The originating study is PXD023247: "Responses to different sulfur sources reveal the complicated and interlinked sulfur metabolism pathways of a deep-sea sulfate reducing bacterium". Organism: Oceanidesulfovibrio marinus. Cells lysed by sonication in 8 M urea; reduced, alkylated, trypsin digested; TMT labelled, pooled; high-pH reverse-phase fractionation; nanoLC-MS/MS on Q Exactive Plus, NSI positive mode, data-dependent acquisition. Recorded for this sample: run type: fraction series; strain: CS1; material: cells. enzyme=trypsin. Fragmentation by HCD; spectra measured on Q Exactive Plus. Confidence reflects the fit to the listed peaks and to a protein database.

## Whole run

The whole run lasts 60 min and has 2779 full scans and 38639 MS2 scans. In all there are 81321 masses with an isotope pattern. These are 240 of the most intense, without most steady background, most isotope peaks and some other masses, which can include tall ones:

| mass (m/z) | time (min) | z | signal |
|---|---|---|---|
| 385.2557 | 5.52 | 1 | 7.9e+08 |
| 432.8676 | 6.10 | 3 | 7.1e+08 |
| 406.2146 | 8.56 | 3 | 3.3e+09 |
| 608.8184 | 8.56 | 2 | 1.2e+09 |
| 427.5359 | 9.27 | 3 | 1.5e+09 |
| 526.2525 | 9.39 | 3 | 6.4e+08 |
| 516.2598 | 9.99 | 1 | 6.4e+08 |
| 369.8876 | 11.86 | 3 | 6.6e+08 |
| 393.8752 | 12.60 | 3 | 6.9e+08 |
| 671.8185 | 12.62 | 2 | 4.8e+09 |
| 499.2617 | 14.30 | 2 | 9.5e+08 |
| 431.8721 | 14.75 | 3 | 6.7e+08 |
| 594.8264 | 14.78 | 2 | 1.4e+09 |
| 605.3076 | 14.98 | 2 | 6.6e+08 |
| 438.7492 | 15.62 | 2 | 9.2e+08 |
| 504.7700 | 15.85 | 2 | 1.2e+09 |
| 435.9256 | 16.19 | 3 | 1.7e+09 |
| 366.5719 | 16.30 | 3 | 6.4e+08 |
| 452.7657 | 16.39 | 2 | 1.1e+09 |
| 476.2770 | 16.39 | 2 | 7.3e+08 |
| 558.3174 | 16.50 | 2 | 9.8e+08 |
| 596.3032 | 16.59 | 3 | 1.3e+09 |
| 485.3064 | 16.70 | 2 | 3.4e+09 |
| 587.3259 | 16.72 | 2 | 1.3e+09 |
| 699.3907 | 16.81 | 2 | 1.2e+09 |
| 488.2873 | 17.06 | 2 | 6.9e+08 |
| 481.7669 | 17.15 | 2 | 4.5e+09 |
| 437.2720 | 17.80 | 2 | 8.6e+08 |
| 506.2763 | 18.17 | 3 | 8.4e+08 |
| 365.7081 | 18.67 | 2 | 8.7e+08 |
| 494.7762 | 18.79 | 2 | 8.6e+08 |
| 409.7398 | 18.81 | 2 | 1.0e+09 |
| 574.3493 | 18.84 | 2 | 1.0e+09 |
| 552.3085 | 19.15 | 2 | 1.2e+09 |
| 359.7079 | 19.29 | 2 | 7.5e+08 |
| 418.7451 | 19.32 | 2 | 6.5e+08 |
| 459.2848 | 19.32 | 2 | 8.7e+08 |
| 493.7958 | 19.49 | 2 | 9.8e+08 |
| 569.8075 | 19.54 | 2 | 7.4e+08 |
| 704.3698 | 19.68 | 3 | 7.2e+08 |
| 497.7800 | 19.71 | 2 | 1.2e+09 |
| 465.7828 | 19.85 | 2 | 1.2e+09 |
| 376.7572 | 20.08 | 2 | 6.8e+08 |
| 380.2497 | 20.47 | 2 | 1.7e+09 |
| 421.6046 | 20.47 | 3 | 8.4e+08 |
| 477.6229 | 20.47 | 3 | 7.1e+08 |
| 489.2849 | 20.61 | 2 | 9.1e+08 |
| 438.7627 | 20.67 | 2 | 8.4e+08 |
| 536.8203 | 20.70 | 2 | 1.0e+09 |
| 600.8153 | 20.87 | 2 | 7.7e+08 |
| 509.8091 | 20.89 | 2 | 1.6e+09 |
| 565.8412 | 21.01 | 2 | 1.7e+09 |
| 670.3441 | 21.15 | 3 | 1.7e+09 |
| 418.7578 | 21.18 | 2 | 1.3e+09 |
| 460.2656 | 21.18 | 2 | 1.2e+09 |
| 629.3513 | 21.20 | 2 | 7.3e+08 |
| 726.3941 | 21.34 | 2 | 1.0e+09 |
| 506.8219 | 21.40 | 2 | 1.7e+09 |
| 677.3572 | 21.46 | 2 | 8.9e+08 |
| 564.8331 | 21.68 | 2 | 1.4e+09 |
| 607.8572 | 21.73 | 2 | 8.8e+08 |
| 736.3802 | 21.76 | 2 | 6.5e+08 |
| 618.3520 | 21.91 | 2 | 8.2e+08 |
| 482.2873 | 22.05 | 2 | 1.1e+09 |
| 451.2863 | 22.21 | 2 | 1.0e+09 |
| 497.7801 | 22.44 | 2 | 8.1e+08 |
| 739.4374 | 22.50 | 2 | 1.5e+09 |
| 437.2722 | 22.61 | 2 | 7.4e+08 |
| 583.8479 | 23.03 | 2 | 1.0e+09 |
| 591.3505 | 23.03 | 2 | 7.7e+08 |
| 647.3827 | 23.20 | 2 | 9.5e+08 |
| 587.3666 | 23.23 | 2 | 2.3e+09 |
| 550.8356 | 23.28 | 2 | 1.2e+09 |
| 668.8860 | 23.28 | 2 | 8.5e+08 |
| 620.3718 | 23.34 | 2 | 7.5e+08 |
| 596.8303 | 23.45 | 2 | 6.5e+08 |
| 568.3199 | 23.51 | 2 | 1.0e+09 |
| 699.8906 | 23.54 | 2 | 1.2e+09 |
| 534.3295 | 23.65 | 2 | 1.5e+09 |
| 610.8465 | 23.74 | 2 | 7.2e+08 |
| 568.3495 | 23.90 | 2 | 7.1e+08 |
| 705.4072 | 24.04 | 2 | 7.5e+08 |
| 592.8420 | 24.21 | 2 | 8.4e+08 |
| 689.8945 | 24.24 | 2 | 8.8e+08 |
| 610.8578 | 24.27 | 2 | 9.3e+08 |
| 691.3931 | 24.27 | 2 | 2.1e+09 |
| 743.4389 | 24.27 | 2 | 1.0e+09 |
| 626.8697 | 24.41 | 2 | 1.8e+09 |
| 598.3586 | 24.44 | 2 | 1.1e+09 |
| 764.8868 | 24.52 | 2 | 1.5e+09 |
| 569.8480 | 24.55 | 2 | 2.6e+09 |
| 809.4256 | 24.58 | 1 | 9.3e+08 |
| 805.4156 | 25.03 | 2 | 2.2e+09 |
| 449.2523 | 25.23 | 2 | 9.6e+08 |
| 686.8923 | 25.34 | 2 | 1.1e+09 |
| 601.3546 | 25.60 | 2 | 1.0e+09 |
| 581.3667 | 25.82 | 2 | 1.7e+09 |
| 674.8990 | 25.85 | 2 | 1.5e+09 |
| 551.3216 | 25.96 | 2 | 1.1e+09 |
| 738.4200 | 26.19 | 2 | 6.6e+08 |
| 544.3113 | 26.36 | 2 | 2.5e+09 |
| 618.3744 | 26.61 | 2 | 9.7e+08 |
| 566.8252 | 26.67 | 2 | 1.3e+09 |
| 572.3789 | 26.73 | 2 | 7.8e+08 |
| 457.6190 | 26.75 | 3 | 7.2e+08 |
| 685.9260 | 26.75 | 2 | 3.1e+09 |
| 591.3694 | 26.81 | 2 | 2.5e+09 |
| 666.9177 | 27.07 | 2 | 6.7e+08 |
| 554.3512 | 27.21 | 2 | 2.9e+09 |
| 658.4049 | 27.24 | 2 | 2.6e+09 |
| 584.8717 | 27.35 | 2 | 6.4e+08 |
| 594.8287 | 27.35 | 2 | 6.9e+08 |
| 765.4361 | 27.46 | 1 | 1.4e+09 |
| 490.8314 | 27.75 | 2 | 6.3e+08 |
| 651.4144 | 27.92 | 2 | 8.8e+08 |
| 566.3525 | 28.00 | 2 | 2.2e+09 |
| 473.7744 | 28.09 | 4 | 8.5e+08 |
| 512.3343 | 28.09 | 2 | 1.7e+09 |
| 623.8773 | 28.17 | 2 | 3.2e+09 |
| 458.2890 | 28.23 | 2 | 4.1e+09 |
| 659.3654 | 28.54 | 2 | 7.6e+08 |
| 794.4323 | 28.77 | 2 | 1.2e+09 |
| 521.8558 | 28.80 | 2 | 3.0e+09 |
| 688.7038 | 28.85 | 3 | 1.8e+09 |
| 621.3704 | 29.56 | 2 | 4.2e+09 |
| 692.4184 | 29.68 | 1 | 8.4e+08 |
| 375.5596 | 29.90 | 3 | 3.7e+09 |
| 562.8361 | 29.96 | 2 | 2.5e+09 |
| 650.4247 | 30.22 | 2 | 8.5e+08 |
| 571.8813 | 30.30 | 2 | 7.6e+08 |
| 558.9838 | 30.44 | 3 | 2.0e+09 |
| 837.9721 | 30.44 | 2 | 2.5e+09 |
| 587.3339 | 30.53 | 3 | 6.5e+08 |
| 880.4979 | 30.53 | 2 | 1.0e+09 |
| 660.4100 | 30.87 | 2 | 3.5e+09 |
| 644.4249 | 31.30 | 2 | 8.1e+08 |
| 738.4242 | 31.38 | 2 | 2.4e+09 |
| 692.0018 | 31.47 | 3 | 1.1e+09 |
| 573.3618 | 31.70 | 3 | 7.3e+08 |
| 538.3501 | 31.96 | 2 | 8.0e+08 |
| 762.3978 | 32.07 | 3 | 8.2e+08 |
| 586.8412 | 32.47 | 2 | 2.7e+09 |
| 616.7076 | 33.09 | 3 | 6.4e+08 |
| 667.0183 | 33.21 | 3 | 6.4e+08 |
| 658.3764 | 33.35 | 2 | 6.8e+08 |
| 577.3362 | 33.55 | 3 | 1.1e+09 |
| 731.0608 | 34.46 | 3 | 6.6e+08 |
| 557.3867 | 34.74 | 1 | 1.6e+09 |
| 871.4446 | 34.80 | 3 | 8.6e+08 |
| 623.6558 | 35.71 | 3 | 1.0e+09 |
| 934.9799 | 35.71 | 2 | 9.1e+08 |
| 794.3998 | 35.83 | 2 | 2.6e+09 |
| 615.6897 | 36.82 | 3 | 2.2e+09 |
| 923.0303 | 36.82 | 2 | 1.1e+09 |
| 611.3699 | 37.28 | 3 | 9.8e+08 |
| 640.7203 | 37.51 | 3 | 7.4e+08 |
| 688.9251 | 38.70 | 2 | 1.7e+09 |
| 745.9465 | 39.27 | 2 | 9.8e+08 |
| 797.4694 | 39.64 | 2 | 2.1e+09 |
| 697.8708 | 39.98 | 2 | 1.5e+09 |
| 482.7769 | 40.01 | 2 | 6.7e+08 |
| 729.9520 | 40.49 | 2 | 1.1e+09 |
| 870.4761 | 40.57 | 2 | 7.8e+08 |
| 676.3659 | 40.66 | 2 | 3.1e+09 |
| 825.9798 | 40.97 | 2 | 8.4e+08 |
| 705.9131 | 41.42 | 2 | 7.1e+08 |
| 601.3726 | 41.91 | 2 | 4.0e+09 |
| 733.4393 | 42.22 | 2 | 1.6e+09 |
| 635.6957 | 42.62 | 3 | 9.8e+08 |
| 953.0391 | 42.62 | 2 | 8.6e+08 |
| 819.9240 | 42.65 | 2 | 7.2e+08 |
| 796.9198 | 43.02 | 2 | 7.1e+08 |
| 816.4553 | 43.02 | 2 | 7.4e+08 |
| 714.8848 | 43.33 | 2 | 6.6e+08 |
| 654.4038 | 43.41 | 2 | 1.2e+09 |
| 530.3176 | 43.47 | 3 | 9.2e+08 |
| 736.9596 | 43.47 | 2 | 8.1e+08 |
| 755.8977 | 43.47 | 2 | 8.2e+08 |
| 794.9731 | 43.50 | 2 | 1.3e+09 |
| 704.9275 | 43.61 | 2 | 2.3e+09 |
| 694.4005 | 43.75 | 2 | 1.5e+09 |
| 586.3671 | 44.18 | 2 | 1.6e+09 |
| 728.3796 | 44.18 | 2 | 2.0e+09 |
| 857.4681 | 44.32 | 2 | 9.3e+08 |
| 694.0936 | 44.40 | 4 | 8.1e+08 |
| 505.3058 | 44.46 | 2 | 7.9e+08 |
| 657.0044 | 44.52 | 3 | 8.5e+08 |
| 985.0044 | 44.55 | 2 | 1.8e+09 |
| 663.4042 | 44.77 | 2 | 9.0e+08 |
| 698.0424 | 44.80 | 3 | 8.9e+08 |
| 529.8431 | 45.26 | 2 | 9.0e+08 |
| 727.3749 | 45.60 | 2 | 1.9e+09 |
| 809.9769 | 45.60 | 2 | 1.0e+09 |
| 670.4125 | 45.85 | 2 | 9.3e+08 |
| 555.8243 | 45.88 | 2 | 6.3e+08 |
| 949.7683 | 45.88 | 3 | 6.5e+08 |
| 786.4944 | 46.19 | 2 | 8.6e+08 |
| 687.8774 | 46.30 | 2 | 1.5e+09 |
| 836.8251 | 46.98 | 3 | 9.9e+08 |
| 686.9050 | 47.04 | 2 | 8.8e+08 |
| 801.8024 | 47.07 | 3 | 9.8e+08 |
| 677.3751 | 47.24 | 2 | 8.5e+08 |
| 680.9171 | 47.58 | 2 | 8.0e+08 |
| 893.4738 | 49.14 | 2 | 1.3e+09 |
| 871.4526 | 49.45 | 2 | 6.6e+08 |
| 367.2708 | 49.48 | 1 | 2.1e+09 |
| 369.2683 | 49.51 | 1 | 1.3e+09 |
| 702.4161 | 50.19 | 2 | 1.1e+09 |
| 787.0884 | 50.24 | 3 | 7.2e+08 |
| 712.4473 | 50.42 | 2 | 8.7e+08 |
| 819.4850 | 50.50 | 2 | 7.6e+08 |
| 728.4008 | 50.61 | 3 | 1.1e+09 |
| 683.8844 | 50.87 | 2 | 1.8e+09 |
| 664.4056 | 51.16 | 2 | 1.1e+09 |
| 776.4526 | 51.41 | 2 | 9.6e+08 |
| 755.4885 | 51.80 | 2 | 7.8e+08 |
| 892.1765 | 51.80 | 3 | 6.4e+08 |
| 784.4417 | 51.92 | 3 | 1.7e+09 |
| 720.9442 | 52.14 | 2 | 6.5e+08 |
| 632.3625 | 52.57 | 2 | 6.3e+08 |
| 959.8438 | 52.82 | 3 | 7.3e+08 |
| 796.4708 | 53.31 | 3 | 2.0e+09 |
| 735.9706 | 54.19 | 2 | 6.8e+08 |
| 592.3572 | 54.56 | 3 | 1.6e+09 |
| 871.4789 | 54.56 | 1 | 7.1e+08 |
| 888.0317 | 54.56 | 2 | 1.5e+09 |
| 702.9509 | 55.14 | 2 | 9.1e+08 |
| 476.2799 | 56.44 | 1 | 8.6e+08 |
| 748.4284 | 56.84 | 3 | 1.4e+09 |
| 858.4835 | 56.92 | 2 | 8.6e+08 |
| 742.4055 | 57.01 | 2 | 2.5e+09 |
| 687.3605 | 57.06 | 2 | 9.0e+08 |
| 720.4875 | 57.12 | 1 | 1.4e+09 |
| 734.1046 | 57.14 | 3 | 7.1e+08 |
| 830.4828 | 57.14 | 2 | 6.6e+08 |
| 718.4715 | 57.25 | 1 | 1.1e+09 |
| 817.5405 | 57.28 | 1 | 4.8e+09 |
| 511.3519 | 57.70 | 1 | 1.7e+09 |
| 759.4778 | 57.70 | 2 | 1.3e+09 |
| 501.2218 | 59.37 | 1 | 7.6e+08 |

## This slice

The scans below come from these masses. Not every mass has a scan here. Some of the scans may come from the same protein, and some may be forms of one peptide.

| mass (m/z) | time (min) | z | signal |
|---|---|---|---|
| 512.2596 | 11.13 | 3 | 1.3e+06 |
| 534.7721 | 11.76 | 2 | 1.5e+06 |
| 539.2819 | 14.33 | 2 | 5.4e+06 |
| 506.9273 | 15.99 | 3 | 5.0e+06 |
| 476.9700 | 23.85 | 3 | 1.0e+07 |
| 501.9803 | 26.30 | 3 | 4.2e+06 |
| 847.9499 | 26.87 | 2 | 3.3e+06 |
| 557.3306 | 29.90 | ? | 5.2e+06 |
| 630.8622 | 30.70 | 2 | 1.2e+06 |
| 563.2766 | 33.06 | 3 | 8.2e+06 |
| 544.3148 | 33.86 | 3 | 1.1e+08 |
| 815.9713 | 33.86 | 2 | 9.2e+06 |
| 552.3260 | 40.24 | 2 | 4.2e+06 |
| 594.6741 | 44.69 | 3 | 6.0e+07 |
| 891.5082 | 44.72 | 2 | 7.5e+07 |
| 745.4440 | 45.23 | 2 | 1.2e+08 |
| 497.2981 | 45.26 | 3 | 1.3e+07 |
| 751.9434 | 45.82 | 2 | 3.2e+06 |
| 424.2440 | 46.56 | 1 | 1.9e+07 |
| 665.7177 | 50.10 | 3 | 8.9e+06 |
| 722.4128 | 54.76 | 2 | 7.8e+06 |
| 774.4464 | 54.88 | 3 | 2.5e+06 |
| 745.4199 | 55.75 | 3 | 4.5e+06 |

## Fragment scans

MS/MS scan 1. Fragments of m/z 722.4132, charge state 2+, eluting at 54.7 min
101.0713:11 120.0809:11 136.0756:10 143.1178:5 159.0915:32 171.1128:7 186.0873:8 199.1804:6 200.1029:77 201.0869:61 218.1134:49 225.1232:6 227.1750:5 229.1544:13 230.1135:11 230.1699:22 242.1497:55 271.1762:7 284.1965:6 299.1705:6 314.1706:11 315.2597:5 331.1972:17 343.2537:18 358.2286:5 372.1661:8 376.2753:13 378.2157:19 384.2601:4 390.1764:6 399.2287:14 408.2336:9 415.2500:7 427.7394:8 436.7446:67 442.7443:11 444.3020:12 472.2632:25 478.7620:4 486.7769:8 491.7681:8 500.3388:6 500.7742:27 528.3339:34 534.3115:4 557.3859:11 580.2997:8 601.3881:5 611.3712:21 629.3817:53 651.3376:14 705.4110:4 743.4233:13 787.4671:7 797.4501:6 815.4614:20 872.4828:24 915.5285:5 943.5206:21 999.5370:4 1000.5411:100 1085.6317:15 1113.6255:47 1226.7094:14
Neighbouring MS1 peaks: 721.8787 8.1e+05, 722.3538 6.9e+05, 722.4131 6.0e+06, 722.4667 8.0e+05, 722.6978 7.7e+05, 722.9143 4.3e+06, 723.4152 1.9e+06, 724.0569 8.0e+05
Ranked matches:
  [TMT6plex]-GAGLTWGAGLLQA (confidence 0.99)
Protein: Beta-ketoacyl-[acyl-carrier-protein] synthase III (fabH, A0ABX6NDF6)
Annotated peaks: {"y2": 218.11, "y3": 331.20, "b2": 358.23, "b3": 415.25, "b4": 528.33, "b5": 629.38, "b6": 815.46, "b7": 872.48, "b8": 943.52, "b9": 1000.54, "b10": 1113.63, "b11": 1226.71, "y2-H2O": 200.10, "y2-NH3": 201.09, "y3-NH3": 314.17, "b5-H2O": 611.37, "b6-H2O": 797.45, "a4": 500.34, "a5": 601.39, "a6": 787.47, "a8": 915.53, "a10": 1085.63, "int GL-CO": 143.12, "int GL": 171.11, "int GAG": 186.09, "int LL-CO": 199.18, "int LL": 227.18, "int LQ": 242.15, "int GLL": 284.20, "int GAGL": 299.17, "int WGAG": 372.17, "imm. Q": 101.07, "imm. W": 159.09, "cleaved tag": 230.17}

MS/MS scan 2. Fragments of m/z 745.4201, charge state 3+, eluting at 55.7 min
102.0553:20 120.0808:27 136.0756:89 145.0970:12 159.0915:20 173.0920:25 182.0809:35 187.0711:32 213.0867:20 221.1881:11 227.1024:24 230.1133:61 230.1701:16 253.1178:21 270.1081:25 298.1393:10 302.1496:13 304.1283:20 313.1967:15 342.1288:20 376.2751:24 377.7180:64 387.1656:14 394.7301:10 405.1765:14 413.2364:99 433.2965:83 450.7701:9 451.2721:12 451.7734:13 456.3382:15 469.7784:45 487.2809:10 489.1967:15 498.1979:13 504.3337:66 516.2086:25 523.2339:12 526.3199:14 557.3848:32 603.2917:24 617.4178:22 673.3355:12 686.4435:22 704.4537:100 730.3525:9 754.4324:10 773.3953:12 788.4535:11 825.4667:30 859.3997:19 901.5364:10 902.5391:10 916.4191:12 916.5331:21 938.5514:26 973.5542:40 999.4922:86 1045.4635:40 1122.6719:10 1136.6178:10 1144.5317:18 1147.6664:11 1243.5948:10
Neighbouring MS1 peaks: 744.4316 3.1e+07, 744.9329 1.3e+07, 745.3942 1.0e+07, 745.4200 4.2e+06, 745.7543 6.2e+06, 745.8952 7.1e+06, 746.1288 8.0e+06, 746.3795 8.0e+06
Ranked matches:
  [TMT6plex]-APVQEALIALPEAVPEAMR (confidence 0.90)
Protein: Polysaccharide biosynthesis protein (E8L03_12445, A0ABX6NGF5)
Annotated peaks: {"y5": 603.29, "y5²⁺": 302.15, "y7": 773.40, "y9": 999.49, "b5": 754.43, "b6": 825.47, "b7": 938.55, "b9": 1122.67, "imm. E": 102.06, "cleaved tag": 230.17}
Probable second peptide in the scan: [TMT6plex]-ADQEGEGEVVFPEDFLNEELAGK[TMT6plex], charge 4, m/z 745.88; its peaks: y1 376.28, y2 433.30, y3 504.33, y4 617.42, b4 673.34, b5 730.35, b6 859.40, b7 916.42, b8 1045.46, b9 1144.53, b10 1243.59

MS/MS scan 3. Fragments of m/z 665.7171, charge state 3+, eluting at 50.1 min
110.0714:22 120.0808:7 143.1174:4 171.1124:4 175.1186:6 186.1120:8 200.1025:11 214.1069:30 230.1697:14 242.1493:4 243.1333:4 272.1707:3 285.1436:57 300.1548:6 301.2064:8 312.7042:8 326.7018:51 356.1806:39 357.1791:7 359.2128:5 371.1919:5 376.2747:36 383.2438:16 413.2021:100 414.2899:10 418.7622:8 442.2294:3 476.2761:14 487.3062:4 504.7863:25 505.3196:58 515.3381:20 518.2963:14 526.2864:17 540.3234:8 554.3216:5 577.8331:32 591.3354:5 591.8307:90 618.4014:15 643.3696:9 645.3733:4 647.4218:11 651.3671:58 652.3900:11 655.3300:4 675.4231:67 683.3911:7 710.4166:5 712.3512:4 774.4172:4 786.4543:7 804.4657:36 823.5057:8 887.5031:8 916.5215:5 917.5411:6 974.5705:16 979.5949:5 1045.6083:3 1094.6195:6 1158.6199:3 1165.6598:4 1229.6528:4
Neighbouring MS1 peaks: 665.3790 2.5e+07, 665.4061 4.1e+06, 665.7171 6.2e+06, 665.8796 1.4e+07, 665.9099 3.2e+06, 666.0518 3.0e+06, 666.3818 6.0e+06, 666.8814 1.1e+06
Ranked matches:
  [TMT6plex]-ITAHLADGVLELM[Oxidation]LPR with an M+1 precursor (confidence 0.99)
Protein: Hsp20/alpha crystallin family protein (DQK91_13535, A0A6P1ZF78)
Annotated peaks: {"y1": 175.12, "y2": 272.17, "y5": 645.37, "y6": 774.42, "y7": 887.50, "y10": 1158.62, "y11": 1229.65, "b3": 515.34, "b4": 652.39, "b4²⁺": 326.70, "b5²⁺": 383.24, "b6²⁺": 418.76, "b7²⁺": 476.28, "b8²⁺": 504.79, "b9²⁺": 554.32, "y6-CH4SO": 710.42, "y7-CH4SO": 823.51, "y9-CH4SO": 979.59, "y10-CH4SO": 1094.62, "y11-CH4SO": 1165.66, "imm. H": 110.07, "cleaved tag": 230.17}

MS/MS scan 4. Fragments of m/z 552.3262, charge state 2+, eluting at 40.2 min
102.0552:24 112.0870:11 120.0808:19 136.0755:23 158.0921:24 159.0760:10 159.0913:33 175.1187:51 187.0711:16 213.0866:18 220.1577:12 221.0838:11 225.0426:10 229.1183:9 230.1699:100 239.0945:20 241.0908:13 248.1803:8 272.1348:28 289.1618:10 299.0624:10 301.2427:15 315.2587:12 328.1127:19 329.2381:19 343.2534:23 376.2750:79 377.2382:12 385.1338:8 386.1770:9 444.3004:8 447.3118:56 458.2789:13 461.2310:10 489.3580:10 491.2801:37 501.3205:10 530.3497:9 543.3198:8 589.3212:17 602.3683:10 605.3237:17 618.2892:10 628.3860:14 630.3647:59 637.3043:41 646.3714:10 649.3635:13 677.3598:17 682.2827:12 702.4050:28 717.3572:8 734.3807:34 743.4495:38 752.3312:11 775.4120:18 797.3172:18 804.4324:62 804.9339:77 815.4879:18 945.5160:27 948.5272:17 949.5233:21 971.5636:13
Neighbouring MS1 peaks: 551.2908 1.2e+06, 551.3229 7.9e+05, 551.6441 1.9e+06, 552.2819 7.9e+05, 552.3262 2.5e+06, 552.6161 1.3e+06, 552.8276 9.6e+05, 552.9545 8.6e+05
Ranked matches:
  [TMT6plex]-VEMLLGGR (confidence 0.99)
Protein: UvrABC system protein C (uvrC, A0ABX6NEL7)
Annotated peaks: {"y1": 175.12, "y3": 289.16, "y6": 646.37, "y7": 775.41, "b1": 329.24, "b2": 458.28, "b3": 589.32, "b4": 702.41, "b5": 815.49, "y1-NH3": 158.09, "y3-NH3": 272.13, "a1": 301.24, "p-H2O²⁺": 543.32, "imm. E": 102.06, "imm. R-NH3": 112.09, "cleaved tag": 230.17}

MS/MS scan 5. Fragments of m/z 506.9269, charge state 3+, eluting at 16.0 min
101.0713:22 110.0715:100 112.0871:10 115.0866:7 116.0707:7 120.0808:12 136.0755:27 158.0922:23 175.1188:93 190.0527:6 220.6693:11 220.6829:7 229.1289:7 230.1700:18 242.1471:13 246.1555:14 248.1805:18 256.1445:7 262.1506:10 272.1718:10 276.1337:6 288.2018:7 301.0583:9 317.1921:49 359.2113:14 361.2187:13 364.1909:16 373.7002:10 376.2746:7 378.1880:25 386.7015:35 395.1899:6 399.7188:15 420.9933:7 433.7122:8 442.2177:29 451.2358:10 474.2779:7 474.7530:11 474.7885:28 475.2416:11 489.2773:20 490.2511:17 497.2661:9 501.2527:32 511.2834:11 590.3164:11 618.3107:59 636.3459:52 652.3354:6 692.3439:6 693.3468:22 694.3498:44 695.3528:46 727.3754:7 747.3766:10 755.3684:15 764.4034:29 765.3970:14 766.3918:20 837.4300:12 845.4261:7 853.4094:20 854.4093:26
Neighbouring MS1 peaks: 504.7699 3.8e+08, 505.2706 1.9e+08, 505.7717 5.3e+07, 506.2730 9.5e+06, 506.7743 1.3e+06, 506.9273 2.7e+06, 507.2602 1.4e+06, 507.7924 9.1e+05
Ranked matches:
  [TMT6plex]-EMQHQFQVSR (confidence 0.99)
Protein: FadR family transcriptional regulator (E8L03_18645, A0ABX6NL13)
Annotated peaks: {"y1": 175.12, "y2": 262.15, "y3": 361.22, "y4": 489.28, "y5": 636.35, "y6": 764.40, "y7²⁺": 451.24, "b1": 359.21, "b2": 490.25, "b3": 618.31, "b4": 755.37, "b4²⁺": 378.19, "b5²⁺": 442.22, "y1-NH3": 158.09, "y6-NH3": 747.38, "y6-H2O²⁺": 373.70, "a3": 590.32, "a4": 727.38, "p-NH3³⁺": 501.25, "int QF": 276.13, "imm. Q": 101.07, "imm. H": 110.07, "imm. R-NH3": 112.09, "imm. F": 120.08, "cleaved tag": 230.17}

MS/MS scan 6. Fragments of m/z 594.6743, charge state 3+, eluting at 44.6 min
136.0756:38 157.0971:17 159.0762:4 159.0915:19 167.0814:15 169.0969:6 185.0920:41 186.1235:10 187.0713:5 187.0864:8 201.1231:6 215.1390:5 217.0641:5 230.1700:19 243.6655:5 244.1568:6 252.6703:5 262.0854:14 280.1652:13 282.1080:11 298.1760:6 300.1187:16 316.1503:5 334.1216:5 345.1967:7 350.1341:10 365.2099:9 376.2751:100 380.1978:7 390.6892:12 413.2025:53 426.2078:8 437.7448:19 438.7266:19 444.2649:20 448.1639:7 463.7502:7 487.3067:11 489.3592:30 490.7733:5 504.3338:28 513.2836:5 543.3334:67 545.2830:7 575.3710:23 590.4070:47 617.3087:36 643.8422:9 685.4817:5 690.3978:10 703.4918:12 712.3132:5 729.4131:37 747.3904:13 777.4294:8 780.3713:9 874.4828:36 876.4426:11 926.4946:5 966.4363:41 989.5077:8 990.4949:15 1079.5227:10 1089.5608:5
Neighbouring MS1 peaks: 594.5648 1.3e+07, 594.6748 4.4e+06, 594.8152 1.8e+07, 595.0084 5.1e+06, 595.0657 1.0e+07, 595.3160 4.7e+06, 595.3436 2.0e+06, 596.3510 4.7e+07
Ranked matches:
  [TMT6plex]-SDGQYADLLTIK[TMT6plex] (confidence 0.99)
Protein: Beta-ketoacyl-[acyl-carrier-protein] synthase III (fabH, A0ABX6NDF6)
Annotated peaks: {"y1": 376.28, "y2": 489.36, "y3": 590.41, "y4": 703.49, "b4": 617.31, "b5": 780.37, "b7": 966.44, "b8": 1079.52, "y4-H2O": 685.48, "int YAD": 350.13, "imm. Y": 136.08, "cleaved tag": 230.17}
Probable second peptide in the scan: [TMT6plex]-DVVWM[Oxidation]NVPSIDPSDAQK[TMT6plex], charge 4, m/z 594.57; its peaks: b2 444.26, y2 504.33, b3 543.33, y3 575.37, y4 690.40, b4 729.41, y5 777.43, y6 874.48, b5 876.44, y7 989.51, b6 990.49, b7 1089.56

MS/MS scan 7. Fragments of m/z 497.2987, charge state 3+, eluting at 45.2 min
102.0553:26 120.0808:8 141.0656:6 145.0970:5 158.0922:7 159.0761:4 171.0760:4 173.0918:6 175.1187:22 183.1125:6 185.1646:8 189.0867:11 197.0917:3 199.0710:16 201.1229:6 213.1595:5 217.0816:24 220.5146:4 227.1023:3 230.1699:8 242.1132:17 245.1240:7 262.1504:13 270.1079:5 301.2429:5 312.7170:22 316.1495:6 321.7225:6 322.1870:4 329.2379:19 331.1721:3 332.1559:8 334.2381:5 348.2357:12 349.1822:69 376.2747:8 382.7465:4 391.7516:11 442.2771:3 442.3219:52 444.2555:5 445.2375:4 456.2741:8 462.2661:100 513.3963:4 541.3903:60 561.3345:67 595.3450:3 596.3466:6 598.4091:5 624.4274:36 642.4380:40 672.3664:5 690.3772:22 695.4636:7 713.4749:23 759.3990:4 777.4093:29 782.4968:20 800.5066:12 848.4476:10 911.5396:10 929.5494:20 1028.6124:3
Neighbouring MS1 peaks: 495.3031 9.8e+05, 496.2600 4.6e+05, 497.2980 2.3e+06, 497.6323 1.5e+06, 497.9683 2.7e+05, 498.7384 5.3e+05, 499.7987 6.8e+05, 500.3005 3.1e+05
Ranked matches:
  [TMT6plex]-VLVTASEVLSSR (confidence 0.99)
Protein: Beta-ketoacyl-[acyl-carrier-protein] synthase III (fabH, A0ABX6NDF6)
Annotated peaks: {"y1": 175.12, "y2": 262.15, "y3": 349.18, "y4": 462.27, "y5": 561.33, "y6": 690.38, "y7": 777.41, "y8": 848.45, "b1": 329.24, "b2": 442.32, "b3": 541.39, "b4": 642.44, "b5": 713.47, "b6": 800.51, "b7": 929.55, "b8": 1028.61, "y1-NH3": 158.09, "y2-NH3": 245.12, "y3-H2O": 331.17, "y3-NH3": 332.16, "y4-H2O": 444.26, "y4-NH3": 445.24, "y6-H2O": 672.37, "y7-H2O": 759.40, "b4-H2O": 624.43, "b5-H2O": 695.46, "b6-H2O": 782.50, "b7-H2O": 911.54, "a1": 301.24, "a3": 513.40, "int AS-H2O": 141.07, "int TA-CO": 145.10, "int AS": 159.08, "int TA": 173.09, "int VT-H2O": 183.11, "int LV-CO": 185.16, "int SE-CO": 189.09, "int SE-H2O": 199.07, "int VT": 201.12, "int LV": 213.16, "int SE": 217.08, "int SEV": 316.15, "imm. E": 102.06, "cleaved tag": 230.17}

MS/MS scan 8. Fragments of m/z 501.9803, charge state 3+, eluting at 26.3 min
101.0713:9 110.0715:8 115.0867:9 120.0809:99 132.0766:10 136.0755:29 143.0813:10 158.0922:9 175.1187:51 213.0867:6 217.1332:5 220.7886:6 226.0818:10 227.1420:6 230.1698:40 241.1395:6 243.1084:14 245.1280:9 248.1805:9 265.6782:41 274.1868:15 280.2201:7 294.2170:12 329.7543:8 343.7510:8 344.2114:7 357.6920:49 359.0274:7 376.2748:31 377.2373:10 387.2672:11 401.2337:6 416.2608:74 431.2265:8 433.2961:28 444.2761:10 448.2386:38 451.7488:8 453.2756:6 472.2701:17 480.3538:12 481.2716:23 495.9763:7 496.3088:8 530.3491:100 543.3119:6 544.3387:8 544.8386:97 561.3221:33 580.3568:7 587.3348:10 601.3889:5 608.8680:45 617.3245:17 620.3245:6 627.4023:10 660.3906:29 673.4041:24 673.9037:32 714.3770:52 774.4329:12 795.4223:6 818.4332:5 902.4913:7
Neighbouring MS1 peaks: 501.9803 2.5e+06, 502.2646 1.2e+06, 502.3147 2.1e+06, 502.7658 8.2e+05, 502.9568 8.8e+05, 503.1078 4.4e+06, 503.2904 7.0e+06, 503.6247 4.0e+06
Ranked matches:
  [TMT6plex]-K[TMT6plex]VSLSDAGIR (confidence 0.99)
Protein: Hydroxyacid dehydrogenase (E8L03_08985, A0ABX6NFQ8)
Annotated peaks: {"y1": 175.12, "y4": 416.26, "y8": 818.43, "b1²⁺": 294.22, "b2²⁺": 343.75, "b3²⁺": 387.27, "b6²⁺": 544.84, "b7²⁺": 580.36, "b8²⁺": 608.87, "y1-NH3": 158.09, "y7-NH3": 714.38, "y7-NH3²⁺": 357.69, "p-H2O³⁺": 495.98, "p-NH3³⁺": 496.31, "cleaved tag": 230.17}

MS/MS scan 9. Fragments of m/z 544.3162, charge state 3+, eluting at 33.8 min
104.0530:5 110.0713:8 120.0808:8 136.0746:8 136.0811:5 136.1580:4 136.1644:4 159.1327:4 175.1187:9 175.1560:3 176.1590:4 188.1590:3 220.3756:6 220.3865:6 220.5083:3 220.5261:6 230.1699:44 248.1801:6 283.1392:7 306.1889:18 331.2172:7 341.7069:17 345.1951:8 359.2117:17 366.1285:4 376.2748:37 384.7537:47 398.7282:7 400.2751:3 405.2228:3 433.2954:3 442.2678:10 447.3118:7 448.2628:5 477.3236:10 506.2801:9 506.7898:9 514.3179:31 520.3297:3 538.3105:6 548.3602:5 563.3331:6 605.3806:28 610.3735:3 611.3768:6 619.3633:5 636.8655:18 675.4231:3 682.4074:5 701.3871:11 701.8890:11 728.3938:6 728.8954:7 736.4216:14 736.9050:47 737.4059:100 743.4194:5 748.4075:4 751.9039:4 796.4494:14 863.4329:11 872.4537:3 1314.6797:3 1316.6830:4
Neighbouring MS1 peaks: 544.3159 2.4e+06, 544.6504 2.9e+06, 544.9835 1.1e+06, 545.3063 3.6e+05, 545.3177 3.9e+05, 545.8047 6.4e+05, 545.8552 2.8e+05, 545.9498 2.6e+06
Ranked matches:
  [TMT6plex]-AVNPANVMGATK[TMT6plex] (confidence 0.99)
Protein: Polysaccharide biosynthesis protein (E8L03_12445, A0ABX6NGF5)
Annotated peaks: {"y1": 376.27, "y2": 477.32, "y3": 548.36, "y4": 605.38, "y5": 736.42, "b2": 400.28, "b3": 514.32, "b4": 611.38, "b5": 682.41, "b6": 796.45, "p-H2O³⁺": 538.31, "int NPA": 283.14, "imm. M": 104.05, "cleaved tag": 230.17}

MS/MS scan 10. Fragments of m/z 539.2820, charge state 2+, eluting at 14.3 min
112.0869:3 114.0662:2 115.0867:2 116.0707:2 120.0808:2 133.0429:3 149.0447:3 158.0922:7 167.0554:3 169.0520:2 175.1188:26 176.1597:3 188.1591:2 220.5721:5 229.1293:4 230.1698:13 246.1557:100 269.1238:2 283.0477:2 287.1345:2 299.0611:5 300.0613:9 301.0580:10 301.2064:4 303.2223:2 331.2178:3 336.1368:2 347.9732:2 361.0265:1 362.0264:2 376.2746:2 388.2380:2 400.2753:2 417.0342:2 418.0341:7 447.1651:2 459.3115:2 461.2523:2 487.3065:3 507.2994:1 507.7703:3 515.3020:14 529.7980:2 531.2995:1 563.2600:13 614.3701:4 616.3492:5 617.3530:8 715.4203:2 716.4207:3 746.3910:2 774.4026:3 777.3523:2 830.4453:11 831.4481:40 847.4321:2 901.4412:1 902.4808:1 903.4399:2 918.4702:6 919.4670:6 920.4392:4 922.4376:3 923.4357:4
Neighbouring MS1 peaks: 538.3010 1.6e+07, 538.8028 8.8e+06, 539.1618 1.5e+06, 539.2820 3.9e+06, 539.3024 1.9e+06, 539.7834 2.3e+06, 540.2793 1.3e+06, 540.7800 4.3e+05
Ranked matches:
  [TMT6plex]-AVDVC[Carbamidomethyl]ER (confidence 0.99)
Protein: Polysaccharide biosynthesis protein (E8L03_12445, A0ABX6NGF5)
Annotated peaks: {"y1": 175.12, "y4": 563.26, "y6": 777.35, "b1": 301.21, "b2": 400.28, "b3": 515.30, "b4": 614.37, "b5": 774.40, "b6": 903.44, "y1-NH3": 158.09, "y2-NH3": 287.13, "y3-NH3": 447.17, "a3": 487.31, "imm. R-NH3": 112.09, "imm. C(cam)": 133.04, "cleaved tag": 230.17}

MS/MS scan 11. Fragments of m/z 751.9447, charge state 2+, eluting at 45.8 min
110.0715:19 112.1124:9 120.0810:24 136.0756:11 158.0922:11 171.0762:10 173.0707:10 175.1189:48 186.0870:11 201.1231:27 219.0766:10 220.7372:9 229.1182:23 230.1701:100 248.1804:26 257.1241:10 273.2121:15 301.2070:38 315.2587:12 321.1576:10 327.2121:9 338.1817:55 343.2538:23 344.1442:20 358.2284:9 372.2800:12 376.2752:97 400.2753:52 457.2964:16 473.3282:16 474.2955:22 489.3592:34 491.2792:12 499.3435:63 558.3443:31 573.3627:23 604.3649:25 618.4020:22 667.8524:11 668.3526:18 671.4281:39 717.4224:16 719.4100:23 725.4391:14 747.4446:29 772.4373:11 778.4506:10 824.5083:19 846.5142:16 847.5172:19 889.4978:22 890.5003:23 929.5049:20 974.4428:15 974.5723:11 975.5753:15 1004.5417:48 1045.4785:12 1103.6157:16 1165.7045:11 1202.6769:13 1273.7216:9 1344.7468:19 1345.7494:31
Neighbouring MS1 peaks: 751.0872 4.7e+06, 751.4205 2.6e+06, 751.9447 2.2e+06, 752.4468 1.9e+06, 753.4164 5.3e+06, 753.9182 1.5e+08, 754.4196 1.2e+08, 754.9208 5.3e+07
Ranked matches:
  [TMT6plex]-AVVPEVLVEYR (confidence 0.99)
Protein: Glycosyltransferase (E8L03_01585, A0ABX6NAS3)
Annotated peaks: {"y1": 175.12, "y2": 338.18, "y6": 778.45, "y8": 1004.54, "y9": 1103.62, "y10": 1202.68, "b1": 301.21, "b2": 400.28, "b3": 499.34, "b5": 725.44, "b6": 824.51, "b9": 1165.70, "y1-NH3": 158.09, "y2-NH3": 321.16, "a1": 273.21, "a2": 372.28, "imm. Y": 136.08, "cleaved tag": 230.17}

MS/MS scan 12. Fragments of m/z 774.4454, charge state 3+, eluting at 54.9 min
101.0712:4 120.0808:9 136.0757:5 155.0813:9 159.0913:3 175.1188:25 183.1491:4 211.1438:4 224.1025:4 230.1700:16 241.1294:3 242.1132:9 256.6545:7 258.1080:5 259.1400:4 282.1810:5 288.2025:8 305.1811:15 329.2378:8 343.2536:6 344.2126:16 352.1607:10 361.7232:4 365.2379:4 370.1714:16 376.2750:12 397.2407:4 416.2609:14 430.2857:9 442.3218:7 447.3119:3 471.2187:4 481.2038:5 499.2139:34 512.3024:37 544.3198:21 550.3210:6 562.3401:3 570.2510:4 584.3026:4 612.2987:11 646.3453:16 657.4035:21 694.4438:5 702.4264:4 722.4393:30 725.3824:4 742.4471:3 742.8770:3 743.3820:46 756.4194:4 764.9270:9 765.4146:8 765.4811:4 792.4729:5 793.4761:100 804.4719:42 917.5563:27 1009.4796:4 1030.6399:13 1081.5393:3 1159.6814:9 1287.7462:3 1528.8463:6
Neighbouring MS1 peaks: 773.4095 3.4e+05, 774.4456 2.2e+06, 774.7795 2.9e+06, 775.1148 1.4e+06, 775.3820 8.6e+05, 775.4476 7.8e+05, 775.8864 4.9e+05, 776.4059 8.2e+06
Ranked matches:
  [TMT6plex]-NPAPLAPGSQELLFLQQIR (confidence 0.99)
Protein: UvrABC system protein C (uvrC, A0ABX6NEL7)
Annotated peaks: {"y1": 175.12, "y2": 288.20, "y3": 416.26, "y4": 544.32, "y5": 657.40, "y6": 804.47, "y7": 917.56, "y8": 1030.64, "y9": 1159.68, "y10": 1287.75, "y13": 1528.85, "y13²⁺": 764.93, "b1": 344.21, "b3": 512.30, "b5": 722.44, "b6": 793.48, "y13-NH3²⁺": 756.42, "a5": 694.44, "a6": 765.48, "int PG": 155.08, "int PL-CO": 183.15, "int PL": 211.14, "int PGS-H2O": 224.10, "int PGS": 242.11, "int QE": 258.11, "int APL": 282.18, "int PGSQ": 370.17, "int PGSQE": 499.21, "int PGSQEL": 612.30, "imm. Q": 101.07, "imm. F": 120.08, "cleaved tag": 230.17}

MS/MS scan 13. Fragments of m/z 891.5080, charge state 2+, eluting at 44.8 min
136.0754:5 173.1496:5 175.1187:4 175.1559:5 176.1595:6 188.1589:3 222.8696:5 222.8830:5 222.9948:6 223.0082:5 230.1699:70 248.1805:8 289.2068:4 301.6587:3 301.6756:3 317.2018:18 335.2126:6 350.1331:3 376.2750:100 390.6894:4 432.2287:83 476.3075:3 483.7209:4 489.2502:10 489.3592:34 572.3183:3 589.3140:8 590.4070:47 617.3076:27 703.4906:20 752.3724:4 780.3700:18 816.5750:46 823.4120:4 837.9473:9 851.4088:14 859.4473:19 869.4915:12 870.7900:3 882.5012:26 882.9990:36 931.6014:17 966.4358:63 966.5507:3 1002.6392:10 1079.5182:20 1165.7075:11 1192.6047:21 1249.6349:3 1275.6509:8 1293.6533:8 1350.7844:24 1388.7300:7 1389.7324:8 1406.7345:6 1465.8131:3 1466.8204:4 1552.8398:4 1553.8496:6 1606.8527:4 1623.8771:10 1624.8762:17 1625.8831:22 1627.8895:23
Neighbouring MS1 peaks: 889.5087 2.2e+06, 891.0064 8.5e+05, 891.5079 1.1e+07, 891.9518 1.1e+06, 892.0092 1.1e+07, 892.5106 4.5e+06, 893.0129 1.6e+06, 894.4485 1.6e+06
Same neutral mass as scan 6, in a different charge state and at about the same time. Shared peaks include that scan's b4, b5, b7, b8, y1, y2, y3 and y4.
Ranked matches:
  [TMT6plex]-SDGQYADLLTIK[TMT6plex] (confidence 0.99)
Protein: Beta-ketoacyl-[acyl-carrier-protein] synthase III (fabH, A0ABX6NDF6)
Annotated peaks: {"y1": 376.28, "y2": 489.36, "y3": 590.41, "y4": 703.49, "y5": 816.58, "y6": 931.60, "y7": 1002.64, "y8": 1165.71, "y10": 1350.78, "y11": 1465.81, "b1": 317.20, "b2": 432.23, "b3": 489.25, "b4": 617.31, "b5": 780.37, "b6": 851.41, "b7": 966.44, "b8": 1079.52, "b9": 1192.60, "b10": 1293.65, "b11": 1406.73, "b10-H2O": 1275.65, "b11-H2O": 1388.73, "a1": 289.21, "a4": 589.31, "a5": 752.37, "a6": 823.41, "p-H2O²⁺": 882.50, "p-NH3²⁺": 883.00, "int YAD": 350.13, "imm. Y": 136.08, "cleaved tag": 230.17, "b11-H2O+i": 1389.73, "y11+i": 1466.82}

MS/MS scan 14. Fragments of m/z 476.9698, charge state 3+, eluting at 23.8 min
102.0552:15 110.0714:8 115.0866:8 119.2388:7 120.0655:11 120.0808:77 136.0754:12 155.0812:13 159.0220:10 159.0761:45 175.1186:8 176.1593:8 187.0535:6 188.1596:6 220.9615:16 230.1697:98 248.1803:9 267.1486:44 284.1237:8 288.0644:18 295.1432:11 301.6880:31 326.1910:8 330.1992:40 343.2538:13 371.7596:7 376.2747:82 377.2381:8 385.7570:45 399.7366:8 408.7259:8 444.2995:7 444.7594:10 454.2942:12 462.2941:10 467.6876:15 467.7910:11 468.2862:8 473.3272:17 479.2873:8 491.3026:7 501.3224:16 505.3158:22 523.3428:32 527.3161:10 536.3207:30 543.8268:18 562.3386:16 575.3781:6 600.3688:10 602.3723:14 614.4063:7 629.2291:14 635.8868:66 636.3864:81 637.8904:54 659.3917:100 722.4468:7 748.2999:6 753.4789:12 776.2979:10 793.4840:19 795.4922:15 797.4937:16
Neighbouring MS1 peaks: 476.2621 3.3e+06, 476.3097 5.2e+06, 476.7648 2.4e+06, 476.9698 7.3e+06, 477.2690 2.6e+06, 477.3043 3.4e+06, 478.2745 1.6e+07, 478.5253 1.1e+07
Ranked matches:
  [TMT6plex]-ITGLRPGEK[TMT6plex] (confidence 0.99)
Protein: Polysaccharide biosynthesis protein (E8L03_12445, A0ABX6NGF5)
Annotated peaks: {"y1": 376.27, "y2": 505.32, "y3": 562.34, "y4": 659.39, "y4²⁺": 330.20, "y8²⁺": 543.83, "b1": 343.25, "b2": 444.30, "b3": 501.32, "b4": 614.41, "b5²⁺": 385.76, "b8²⁺": 527.32, "y5-NH3²⁺": 399.74, "b5-NH3": 753.48, "a3": 473.33, "int PGE": 284.12, "imm. E": 102.06, "cleaved tag": 230.17}

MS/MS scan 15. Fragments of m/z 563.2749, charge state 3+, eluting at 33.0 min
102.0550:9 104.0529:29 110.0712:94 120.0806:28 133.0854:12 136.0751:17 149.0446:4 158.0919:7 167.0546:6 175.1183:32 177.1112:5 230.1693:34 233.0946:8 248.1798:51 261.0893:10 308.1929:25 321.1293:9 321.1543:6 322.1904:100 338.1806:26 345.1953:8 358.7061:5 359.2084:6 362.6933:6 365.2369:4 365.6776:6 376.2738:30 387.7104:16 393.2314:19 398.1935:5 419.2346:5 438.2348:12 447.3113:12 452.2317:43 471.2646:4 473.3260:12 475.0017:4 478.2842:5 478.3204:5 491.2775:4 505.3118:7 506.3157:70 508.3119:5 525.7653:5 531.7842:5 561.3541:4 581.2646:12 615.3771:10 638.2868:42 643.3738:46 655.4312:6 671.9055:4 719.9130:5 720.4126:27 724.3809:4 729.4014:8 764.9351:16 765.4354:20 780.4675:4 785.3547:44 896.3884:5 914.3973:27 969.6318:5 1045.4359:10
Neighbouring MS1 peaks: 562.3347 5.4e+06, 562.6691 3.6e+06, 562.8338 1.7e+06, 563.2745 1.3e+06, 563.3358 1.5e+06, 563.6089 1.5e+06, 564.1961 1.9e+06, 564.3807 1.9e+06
Ranked matches:
  [TMT6plex]-YLHMEFGGGEYR (confidence 0.99)
Protein: Hsp20/alpha crystallin family protein (DQK91_13535, A0A6P1ZF78)
Annotated peaks: {"y1": 175.12, "y2": 338.18, "y5": 581.26, "y6": 638.29, "y7": 785.35, "y8": 914.40, "y9": 1045.44, "b1": 393.23, "b2": 506.32, "b3": 643.37, "b3²⁺": 322.19, "b4²⁺": 387.71, "b5²⁺": 452.23, "b6²⁺": 525.77, "y1-NH3": 158.09, "y2-NH3": 321.15, "y8-H2O": 896.39, "a1": 365.24, "a2": 478.32, "a3": 615.38, "int ME-CO": 233.09, "int ME": 261.09, "imm. E": 102.06, "imm. M": 104.05, "imm. H": 110.07, "imm. F": 120.08, "imm. Y": 136.08, "cleaved tag": 230.17}

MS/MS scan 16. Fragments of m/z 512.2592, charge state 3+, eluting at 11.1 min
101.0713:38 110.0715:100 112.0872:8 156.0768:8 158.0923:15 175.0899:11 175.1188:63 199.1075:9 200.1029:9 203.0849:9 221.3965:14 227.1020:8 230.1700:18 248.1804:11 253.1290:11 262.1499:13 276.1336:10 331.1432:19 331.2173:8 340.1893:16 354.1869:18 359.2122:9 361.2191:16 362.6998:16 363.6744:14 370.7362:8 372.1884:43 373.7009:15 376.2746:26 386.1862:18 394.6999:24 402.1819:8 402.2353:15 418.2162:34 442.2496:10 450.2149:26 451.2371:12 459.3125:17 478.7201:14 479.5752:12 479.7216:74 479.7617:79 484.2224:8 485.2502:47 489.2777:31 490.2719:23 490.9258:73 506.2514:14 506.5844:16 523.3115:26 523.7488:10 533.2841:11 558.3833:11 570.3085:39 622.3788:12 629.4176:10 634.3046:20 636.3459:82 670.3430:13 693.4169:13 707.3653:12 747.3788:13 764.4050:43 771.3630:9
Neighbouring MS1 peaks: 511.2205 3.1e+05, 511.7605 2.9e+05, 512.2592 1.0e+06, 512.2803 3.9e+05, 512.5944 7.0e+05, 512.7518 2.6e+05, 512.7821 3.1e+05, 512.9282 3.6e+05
Relative to scan 5, this peptide measures about 16.00 Da heavier. Recurring here: that scan's b1, y1, y2, y3, y4, y5, y6 and y7²⁺. Moved by the same mass, divided by the ion's charge: scan 5's b2 to 506.25, b3 to 634.30, b4 to 771.36, b4²⁺ to 386.19, b5²⁺ to 450.21.
Ranked matches:
  [TMT6plex]-EM[Oxidation]QHQFQVSR (confidence 0.99)
Protein: FadR family transcriptional regulator (E8L03_18645, A0ABX6NL13)
Annotated peaks: {"y1": 175.12, "y2": 262.15, "y3": 361.22, "y4": 489.28, "y5": 636.35, "y6": 764.41, "y7²⁺": 451.24, "b1": 359.21, "b2": 506.25, "b3": 634.30, "b4": 771.36, "b4²⁺": 386.19, "b5²⁺": 450.21, "b6²⁺": 523.75, "y1-NH3": 158.09, "y6-NH3": 747.38, "y6-H2O²⁺": 373.70, "b2-CH4SO": 442.25, "b3-CH4SO": 570.31, "b4-CH4SO": 707.37, "a1": 331.22, "p-CH4SO³⁺": 490.93, "p-NH3³⁺": 506.58, "imm. Q": 101.07, "imm. H": 110.07, "imm. R-NH3": 112.09, "cleaved tag": 230.17}

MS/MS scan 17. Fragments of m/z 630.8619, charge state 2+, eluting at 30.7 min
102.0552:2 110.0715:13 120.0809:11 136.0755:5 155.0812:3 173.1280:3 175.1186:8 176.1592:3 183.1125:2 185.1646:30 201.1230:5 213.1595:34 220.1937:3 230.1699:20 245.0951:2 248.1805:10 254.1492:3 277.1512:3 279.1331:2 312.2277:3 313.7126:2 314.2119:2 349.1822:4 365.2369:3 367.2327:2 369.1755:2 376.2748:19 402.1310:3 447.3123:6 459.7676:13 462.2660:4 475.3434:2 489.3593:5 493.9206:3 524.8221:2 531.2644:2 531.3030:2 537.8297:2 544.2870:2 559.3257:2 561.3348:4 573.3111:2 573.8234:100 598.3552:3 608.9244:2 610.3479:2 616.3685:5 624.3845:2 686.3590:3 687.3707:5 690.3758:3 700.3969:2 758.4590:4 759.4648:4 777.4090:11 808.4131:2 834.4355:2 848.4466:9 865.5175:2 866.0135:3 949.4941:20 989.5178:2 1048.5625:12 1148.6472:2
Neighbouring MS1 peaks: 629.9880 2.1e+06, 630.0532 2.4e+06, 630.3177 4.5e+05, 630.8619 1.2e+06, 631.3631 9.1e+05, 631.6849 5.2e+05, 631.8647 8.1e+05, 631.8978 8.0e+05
Compared with scan 7, the neutral mass is about 229.17 Da lighter. Shared peaks include that scan's y1, y3, y4, y5, y6, y7 and y8. Shifted by that mass: that scan's b2 to 213.16, b3 to 312.23.
Ranked matches:
  VLVTASEVLSSR (confidence 0.99)
Protein: Beta-ketoacyl-[acyl-carrier-protein] synthase III (fabH, A0ABX6NDF6)
Annotated peaks: {"y1": 175.12, "y3": 349.18, "y4": 462.27, "y5": 561.33, "y6": 690.38, "y7": 777.41, "y8": 848.45, "y9": 949.49, "y10": 1048.56, "b2": 213.16, "b3": 312.23, "a2": 185.16, "imm. E": 102.06}

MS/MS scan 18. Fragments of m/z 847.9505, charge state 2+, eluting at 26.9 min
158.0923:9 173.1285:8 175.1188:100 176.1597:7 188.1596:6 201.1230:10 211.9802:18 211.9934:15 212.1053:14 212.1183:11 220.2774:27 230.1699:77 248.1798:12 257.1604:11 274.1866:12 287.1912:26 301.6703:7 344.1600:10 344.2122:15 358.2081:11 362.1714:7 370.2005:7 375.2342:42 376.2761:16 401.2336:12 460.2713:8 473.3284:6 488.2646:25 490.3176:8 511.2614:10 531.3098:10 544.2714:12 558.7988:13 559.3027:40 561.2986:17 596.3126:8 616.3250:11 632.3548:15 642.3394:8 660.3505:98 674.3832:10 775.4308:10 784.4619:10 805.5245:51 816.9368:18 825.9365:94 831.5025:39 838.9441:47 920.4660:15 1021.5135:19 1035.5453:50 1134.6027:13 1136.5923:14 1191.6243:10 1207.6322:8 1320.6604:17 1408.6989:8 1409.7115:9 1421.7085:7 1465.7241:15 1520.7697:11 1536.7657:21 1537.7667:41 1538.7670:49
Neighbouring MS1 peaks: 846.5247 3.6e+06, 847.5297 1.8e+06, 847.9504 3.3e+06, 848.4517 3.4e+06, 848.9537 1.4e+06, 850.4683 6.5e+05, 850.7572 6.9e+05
Ranked matches:
  [TMT6plex]-GGGSATPYTLGETVR (confidence 0.99)
Protein: Beta-ketoacyl-[acyl-carrier-protein] synthase III (fabH, A0ABX6NDF6)
Annotated peaks: {"y1": 175.12, "y2": 274.19, "y3": 375.23, "y5": 561.30, "y6": 674.38, "y7": 775.43, "y9": 1035.55, "y10": 1136.59, "y11": 1207.63, "y14": 1408.70, "b1": 287.19, "b2": 344.21, "b3": 401.23, "b4": 488.26, "b5": 559.30, "b6": 660.35, "b8": 920.47, "b9": 1021.51, "b10": 1134.60, "b11": 1191.62, "b12": 1320.66, "b13": 1421.71, "b14": 1520.77, "y1-NH3": 158.09, "y2-NH3": 257.16, "y3-NH3": 358.21, "y5-NH3": 544.27, "b6-H2O": 642.34, "a4": 460.27, "a5": 531.31, "a6": 632.35, "p-H2O²⁺": 838.94, "int TV-CO": 173.13, "int TV": 201.12, "int TPY-H2O": 344.16, "int TPY": 362.17, "cleaved tag": 230.17, "y14+i": 1409.71}

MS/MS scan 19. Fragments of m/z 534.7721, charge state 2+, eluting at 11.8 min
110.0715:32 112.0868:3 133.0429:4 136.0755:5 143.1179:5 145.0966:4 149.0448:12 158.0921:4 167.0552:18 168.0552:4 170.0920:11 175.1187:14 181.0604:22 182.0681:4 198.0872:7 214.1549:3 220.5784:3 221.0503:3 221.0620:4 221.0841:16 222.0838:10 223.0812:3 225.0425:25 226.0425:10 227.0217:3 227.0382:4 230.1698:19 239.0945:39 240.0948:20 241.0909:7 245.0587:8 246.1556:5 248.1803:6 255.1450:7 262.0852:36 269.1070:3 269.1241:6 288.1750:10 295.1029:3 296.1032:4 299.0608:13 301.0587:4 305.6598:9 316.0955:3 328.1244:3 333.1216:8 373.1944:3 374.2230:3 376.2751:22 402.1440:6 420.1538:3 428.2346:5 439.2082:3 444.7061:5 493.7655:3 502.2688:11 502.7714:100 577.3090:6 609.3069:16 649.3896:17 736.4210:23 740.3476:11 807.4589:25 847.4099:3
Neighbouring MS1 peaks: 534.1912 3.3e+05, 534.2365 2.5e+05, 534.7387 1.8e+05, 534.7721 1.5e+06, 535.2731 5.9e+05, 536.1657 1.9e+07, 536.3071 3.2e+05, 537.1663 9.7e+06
Ranked matches:
  NM[Oxidation]ASLC[Carbamidomethyl]K[TMT6plex] (confidence 0.95)
Protein: Beta-ketoacyl-[acyl-carrier-protein] synthase III (fabH, A0ABX6NDF6)
Annotated peaks: {"y1": 376.28, "y3": 649.39, "y4": 736.42, "y5": 807.46, "b2": 262.09, "b3": 333.12, "b4": 420.15, "b2-CH4SO": 198.09, "b2-NH3": 245.06, "b3-CH4SO": 269.12, "b3-NH3": 316.10, "b4-H2O": 402.14, "p-CH4SO²⁺": 502.77, "imm. C(cam)": 133.04, "cleaved tag": 230.17}

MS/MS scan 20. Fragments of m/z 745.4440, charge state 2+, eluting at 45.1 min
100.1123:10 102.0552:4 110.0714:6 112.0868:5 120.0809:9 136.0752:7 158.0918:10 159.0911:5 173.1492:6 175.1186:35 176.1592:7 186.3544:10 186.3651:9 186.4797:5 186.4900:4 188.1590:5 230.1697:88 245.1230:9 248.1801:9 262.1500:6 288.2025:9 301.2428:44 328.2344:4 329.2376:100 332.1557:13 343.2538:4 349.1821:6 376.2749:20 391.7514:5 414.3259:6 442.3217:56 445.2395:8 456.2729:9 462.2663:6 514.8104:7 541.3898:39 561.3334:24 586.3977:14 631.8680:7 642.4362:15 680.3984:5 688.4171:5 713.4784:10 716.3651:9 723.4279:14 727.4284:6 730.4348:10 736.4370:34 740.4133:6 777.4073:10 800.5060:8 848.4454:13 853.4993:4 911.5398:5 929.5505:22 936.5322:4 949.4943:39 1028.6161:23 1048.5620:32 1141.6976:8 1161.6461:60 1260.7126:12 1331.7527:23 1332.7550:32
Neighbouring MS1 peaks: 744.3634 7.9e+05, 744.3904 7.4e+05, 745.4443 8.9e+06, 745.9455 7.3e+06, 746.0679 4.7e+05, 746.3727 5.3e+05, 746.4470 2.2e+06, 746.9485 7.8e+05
The same neutral mass as scan 7, at another charge and at about the same time. Shared peaks include that scan's b8, y1, y2, y3, y4, y5, y7 and y8.
Ranked matches:
  [TMT6plex]-VLVTASEVLSSR (confidence 0.99)
Protein: Beta-ketoacyl-[acyl-carrier-protein] synthase III (fabH, A0ABX6NDF6)
Annotated peaks: {"y1": 175.12, "y2": 262.15, "y3": 349.18, "y4": 462.27, "y5": 561.33, "y7": 777.41, "y8": 848.45, "y9": 949.49, "y10": 1048.56, "y11": 1161.65, "b1": 329.24, "b2": 442.32, "b3": 541.39, "b4": 642.44, "b5": 713.48, "b6": 800.51, "b7": 929.55, "b8": 1028.62, "b9": 1141.70, "y1-NH3": 158.09, "y2-NH3": 245.12, "y3-NH3": 332.16, "y4-NH3": 445.24, "b7-H2O": 911.54, "a1": 301.24, "a2": 414.33, "p-H2O²⁺": 736.44, "imm. E": 102.06, "imm. R-NH3": 112.09, "cleaved tag": 230.17}

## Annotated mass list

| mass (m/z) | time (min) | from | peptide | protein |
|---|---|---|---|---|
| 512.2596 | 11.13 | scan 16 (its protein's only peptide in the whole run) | [TMT6plex]-EM[Oxidation]QHQFQVSR | FadR family transcriptional regulator (A0ABX6NL13) (rests on one peptide) |
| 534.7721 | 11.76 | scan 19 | NM[Oxidation]ASLC[Carbamidomethyl]K[TMT6plex] | fabH |
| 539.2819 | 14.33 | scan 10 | [TMT6plex]-AVDVC[Carbamidomethyl]ER | Polysaccharide biosynthesis protein (A0ABX6NGF5) |
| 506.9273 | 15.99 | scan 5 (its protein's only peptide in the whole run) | [TMT6plex]-EMQHQFQVSR | FadR family transcriptional regulator (A0ABX6NL13) (rests on one peptide) |
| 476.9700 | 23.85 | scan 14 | [TMT6plex]-ITGLRPGEK[TMT6plex] | Polysaccharide biosynthesis protein (A0ABX6NGF5) |
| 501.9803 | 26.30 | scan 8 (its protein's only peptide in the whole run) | [TMT6plex]-K[TMT6plex]VSLSDAGIR | Hydroxyacid dehydrogenase (A0ABX6NFQ8) (rests on one peptide) |
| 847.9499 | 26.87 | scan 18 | [TMT6plex]-GGGSATPYTLGETVR | fabH |
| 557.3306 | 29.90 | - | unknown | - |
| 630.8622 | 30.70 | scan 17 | VLVTASEVLSSR | fabH |
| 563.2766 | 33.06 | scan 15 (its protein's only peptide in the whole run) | [TMT6plex]-YLHMEFGGGEYR | Hsp20/alpha crystallin family protein (A0A6P1ZF78) (rests on one peptide) |
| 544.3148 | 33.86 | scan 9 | [TMT6plex]-AVNPANVMGATK[TMT6plex] | Polysaccharide biosynthesis protein (A0ABX6NGF5) |
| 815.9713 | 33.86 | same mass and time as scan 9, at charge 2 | [TMT6plex]-AVNPANVMGATK[TMT6plex] | Polysaccharide biosynthesis protein (A0ABX6NGF5) |
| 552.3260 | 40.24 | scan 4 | [TMT6plex]-VEMLLGGR | uvrC |
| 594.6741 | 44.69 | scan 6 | [TMT6plex]-SDGQYADLLTIK[TMT6plex] | fabH |
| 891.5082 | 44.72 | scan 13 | [TMT6plex]-SDGQYADLLTIK[TMT6plex] | fabH |
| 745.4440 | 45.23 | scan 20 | [TMT6plex]-VLVTASEVLSSR | fabH |
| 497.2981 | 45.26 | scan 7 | [TMT6plex]-VLVTASEVLSSR | fabH |
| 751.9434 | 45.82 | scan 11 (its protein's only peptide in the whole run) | [TMT6plex]-AVVPEVLVEYR | Glycosyltransferase (A0ABX6NAS3) (rests on one peptide) |
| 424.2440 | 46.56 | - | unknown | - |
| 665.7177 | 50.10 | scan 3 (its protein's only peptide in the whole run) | [TMT6plex]-ITAHLADGVLELM[Oxidation]LPR with an M+1 precursor | Hsp20/alpha crystallin family protein (A0A6P1ZF78) (rests on one peptide) |
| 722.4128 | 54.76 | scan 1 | [TMT6plex]-GAGLTWGAGLLQA | fabH |
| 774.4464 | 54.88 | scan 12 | [TMT6plex]-NPAPLAPGSQELLFLQQIR | uvrC |
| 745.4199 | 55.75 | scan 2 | [TMT6plex]-APVQEALIALPEAVPEAMR | Polysaccharide biosynthesis protein (A0ABX6NGF5) |

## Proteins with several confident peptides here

- Scans 1, 6, 7, 13, 17, 18, 19 and 20: 5 peptides of Beta-ketoacyl-[acyl-carrier-protein] synthase III (fabH, A0ABX6NDF6). These scans cover residues 138-149, 189-215, 234-240 and 320-332 of its 332 residues.
- Scans 2, 9, 10 and 14: 4 peptides of Polysaccharide biosynthesis protein (E8L03_12445, A0ABX6NGF5). These scans cover residues 222-240, 242-248, 428-439 and 552-560 of its 644 residues.
- Scans 3 and 15: 2 peptides of Hsp20/alpha crystallin family protein (DQK91_13535, A0A6P1ZF78). These scans cover residues 74-85 and 99-114 of its 129 residues.
- Scans 4 and 12: 2 peptides of UvrABC system protein C (uvrC, A0ABX6NEL7). These scans cover residues 200-207 and 597-615 of its 693 residues.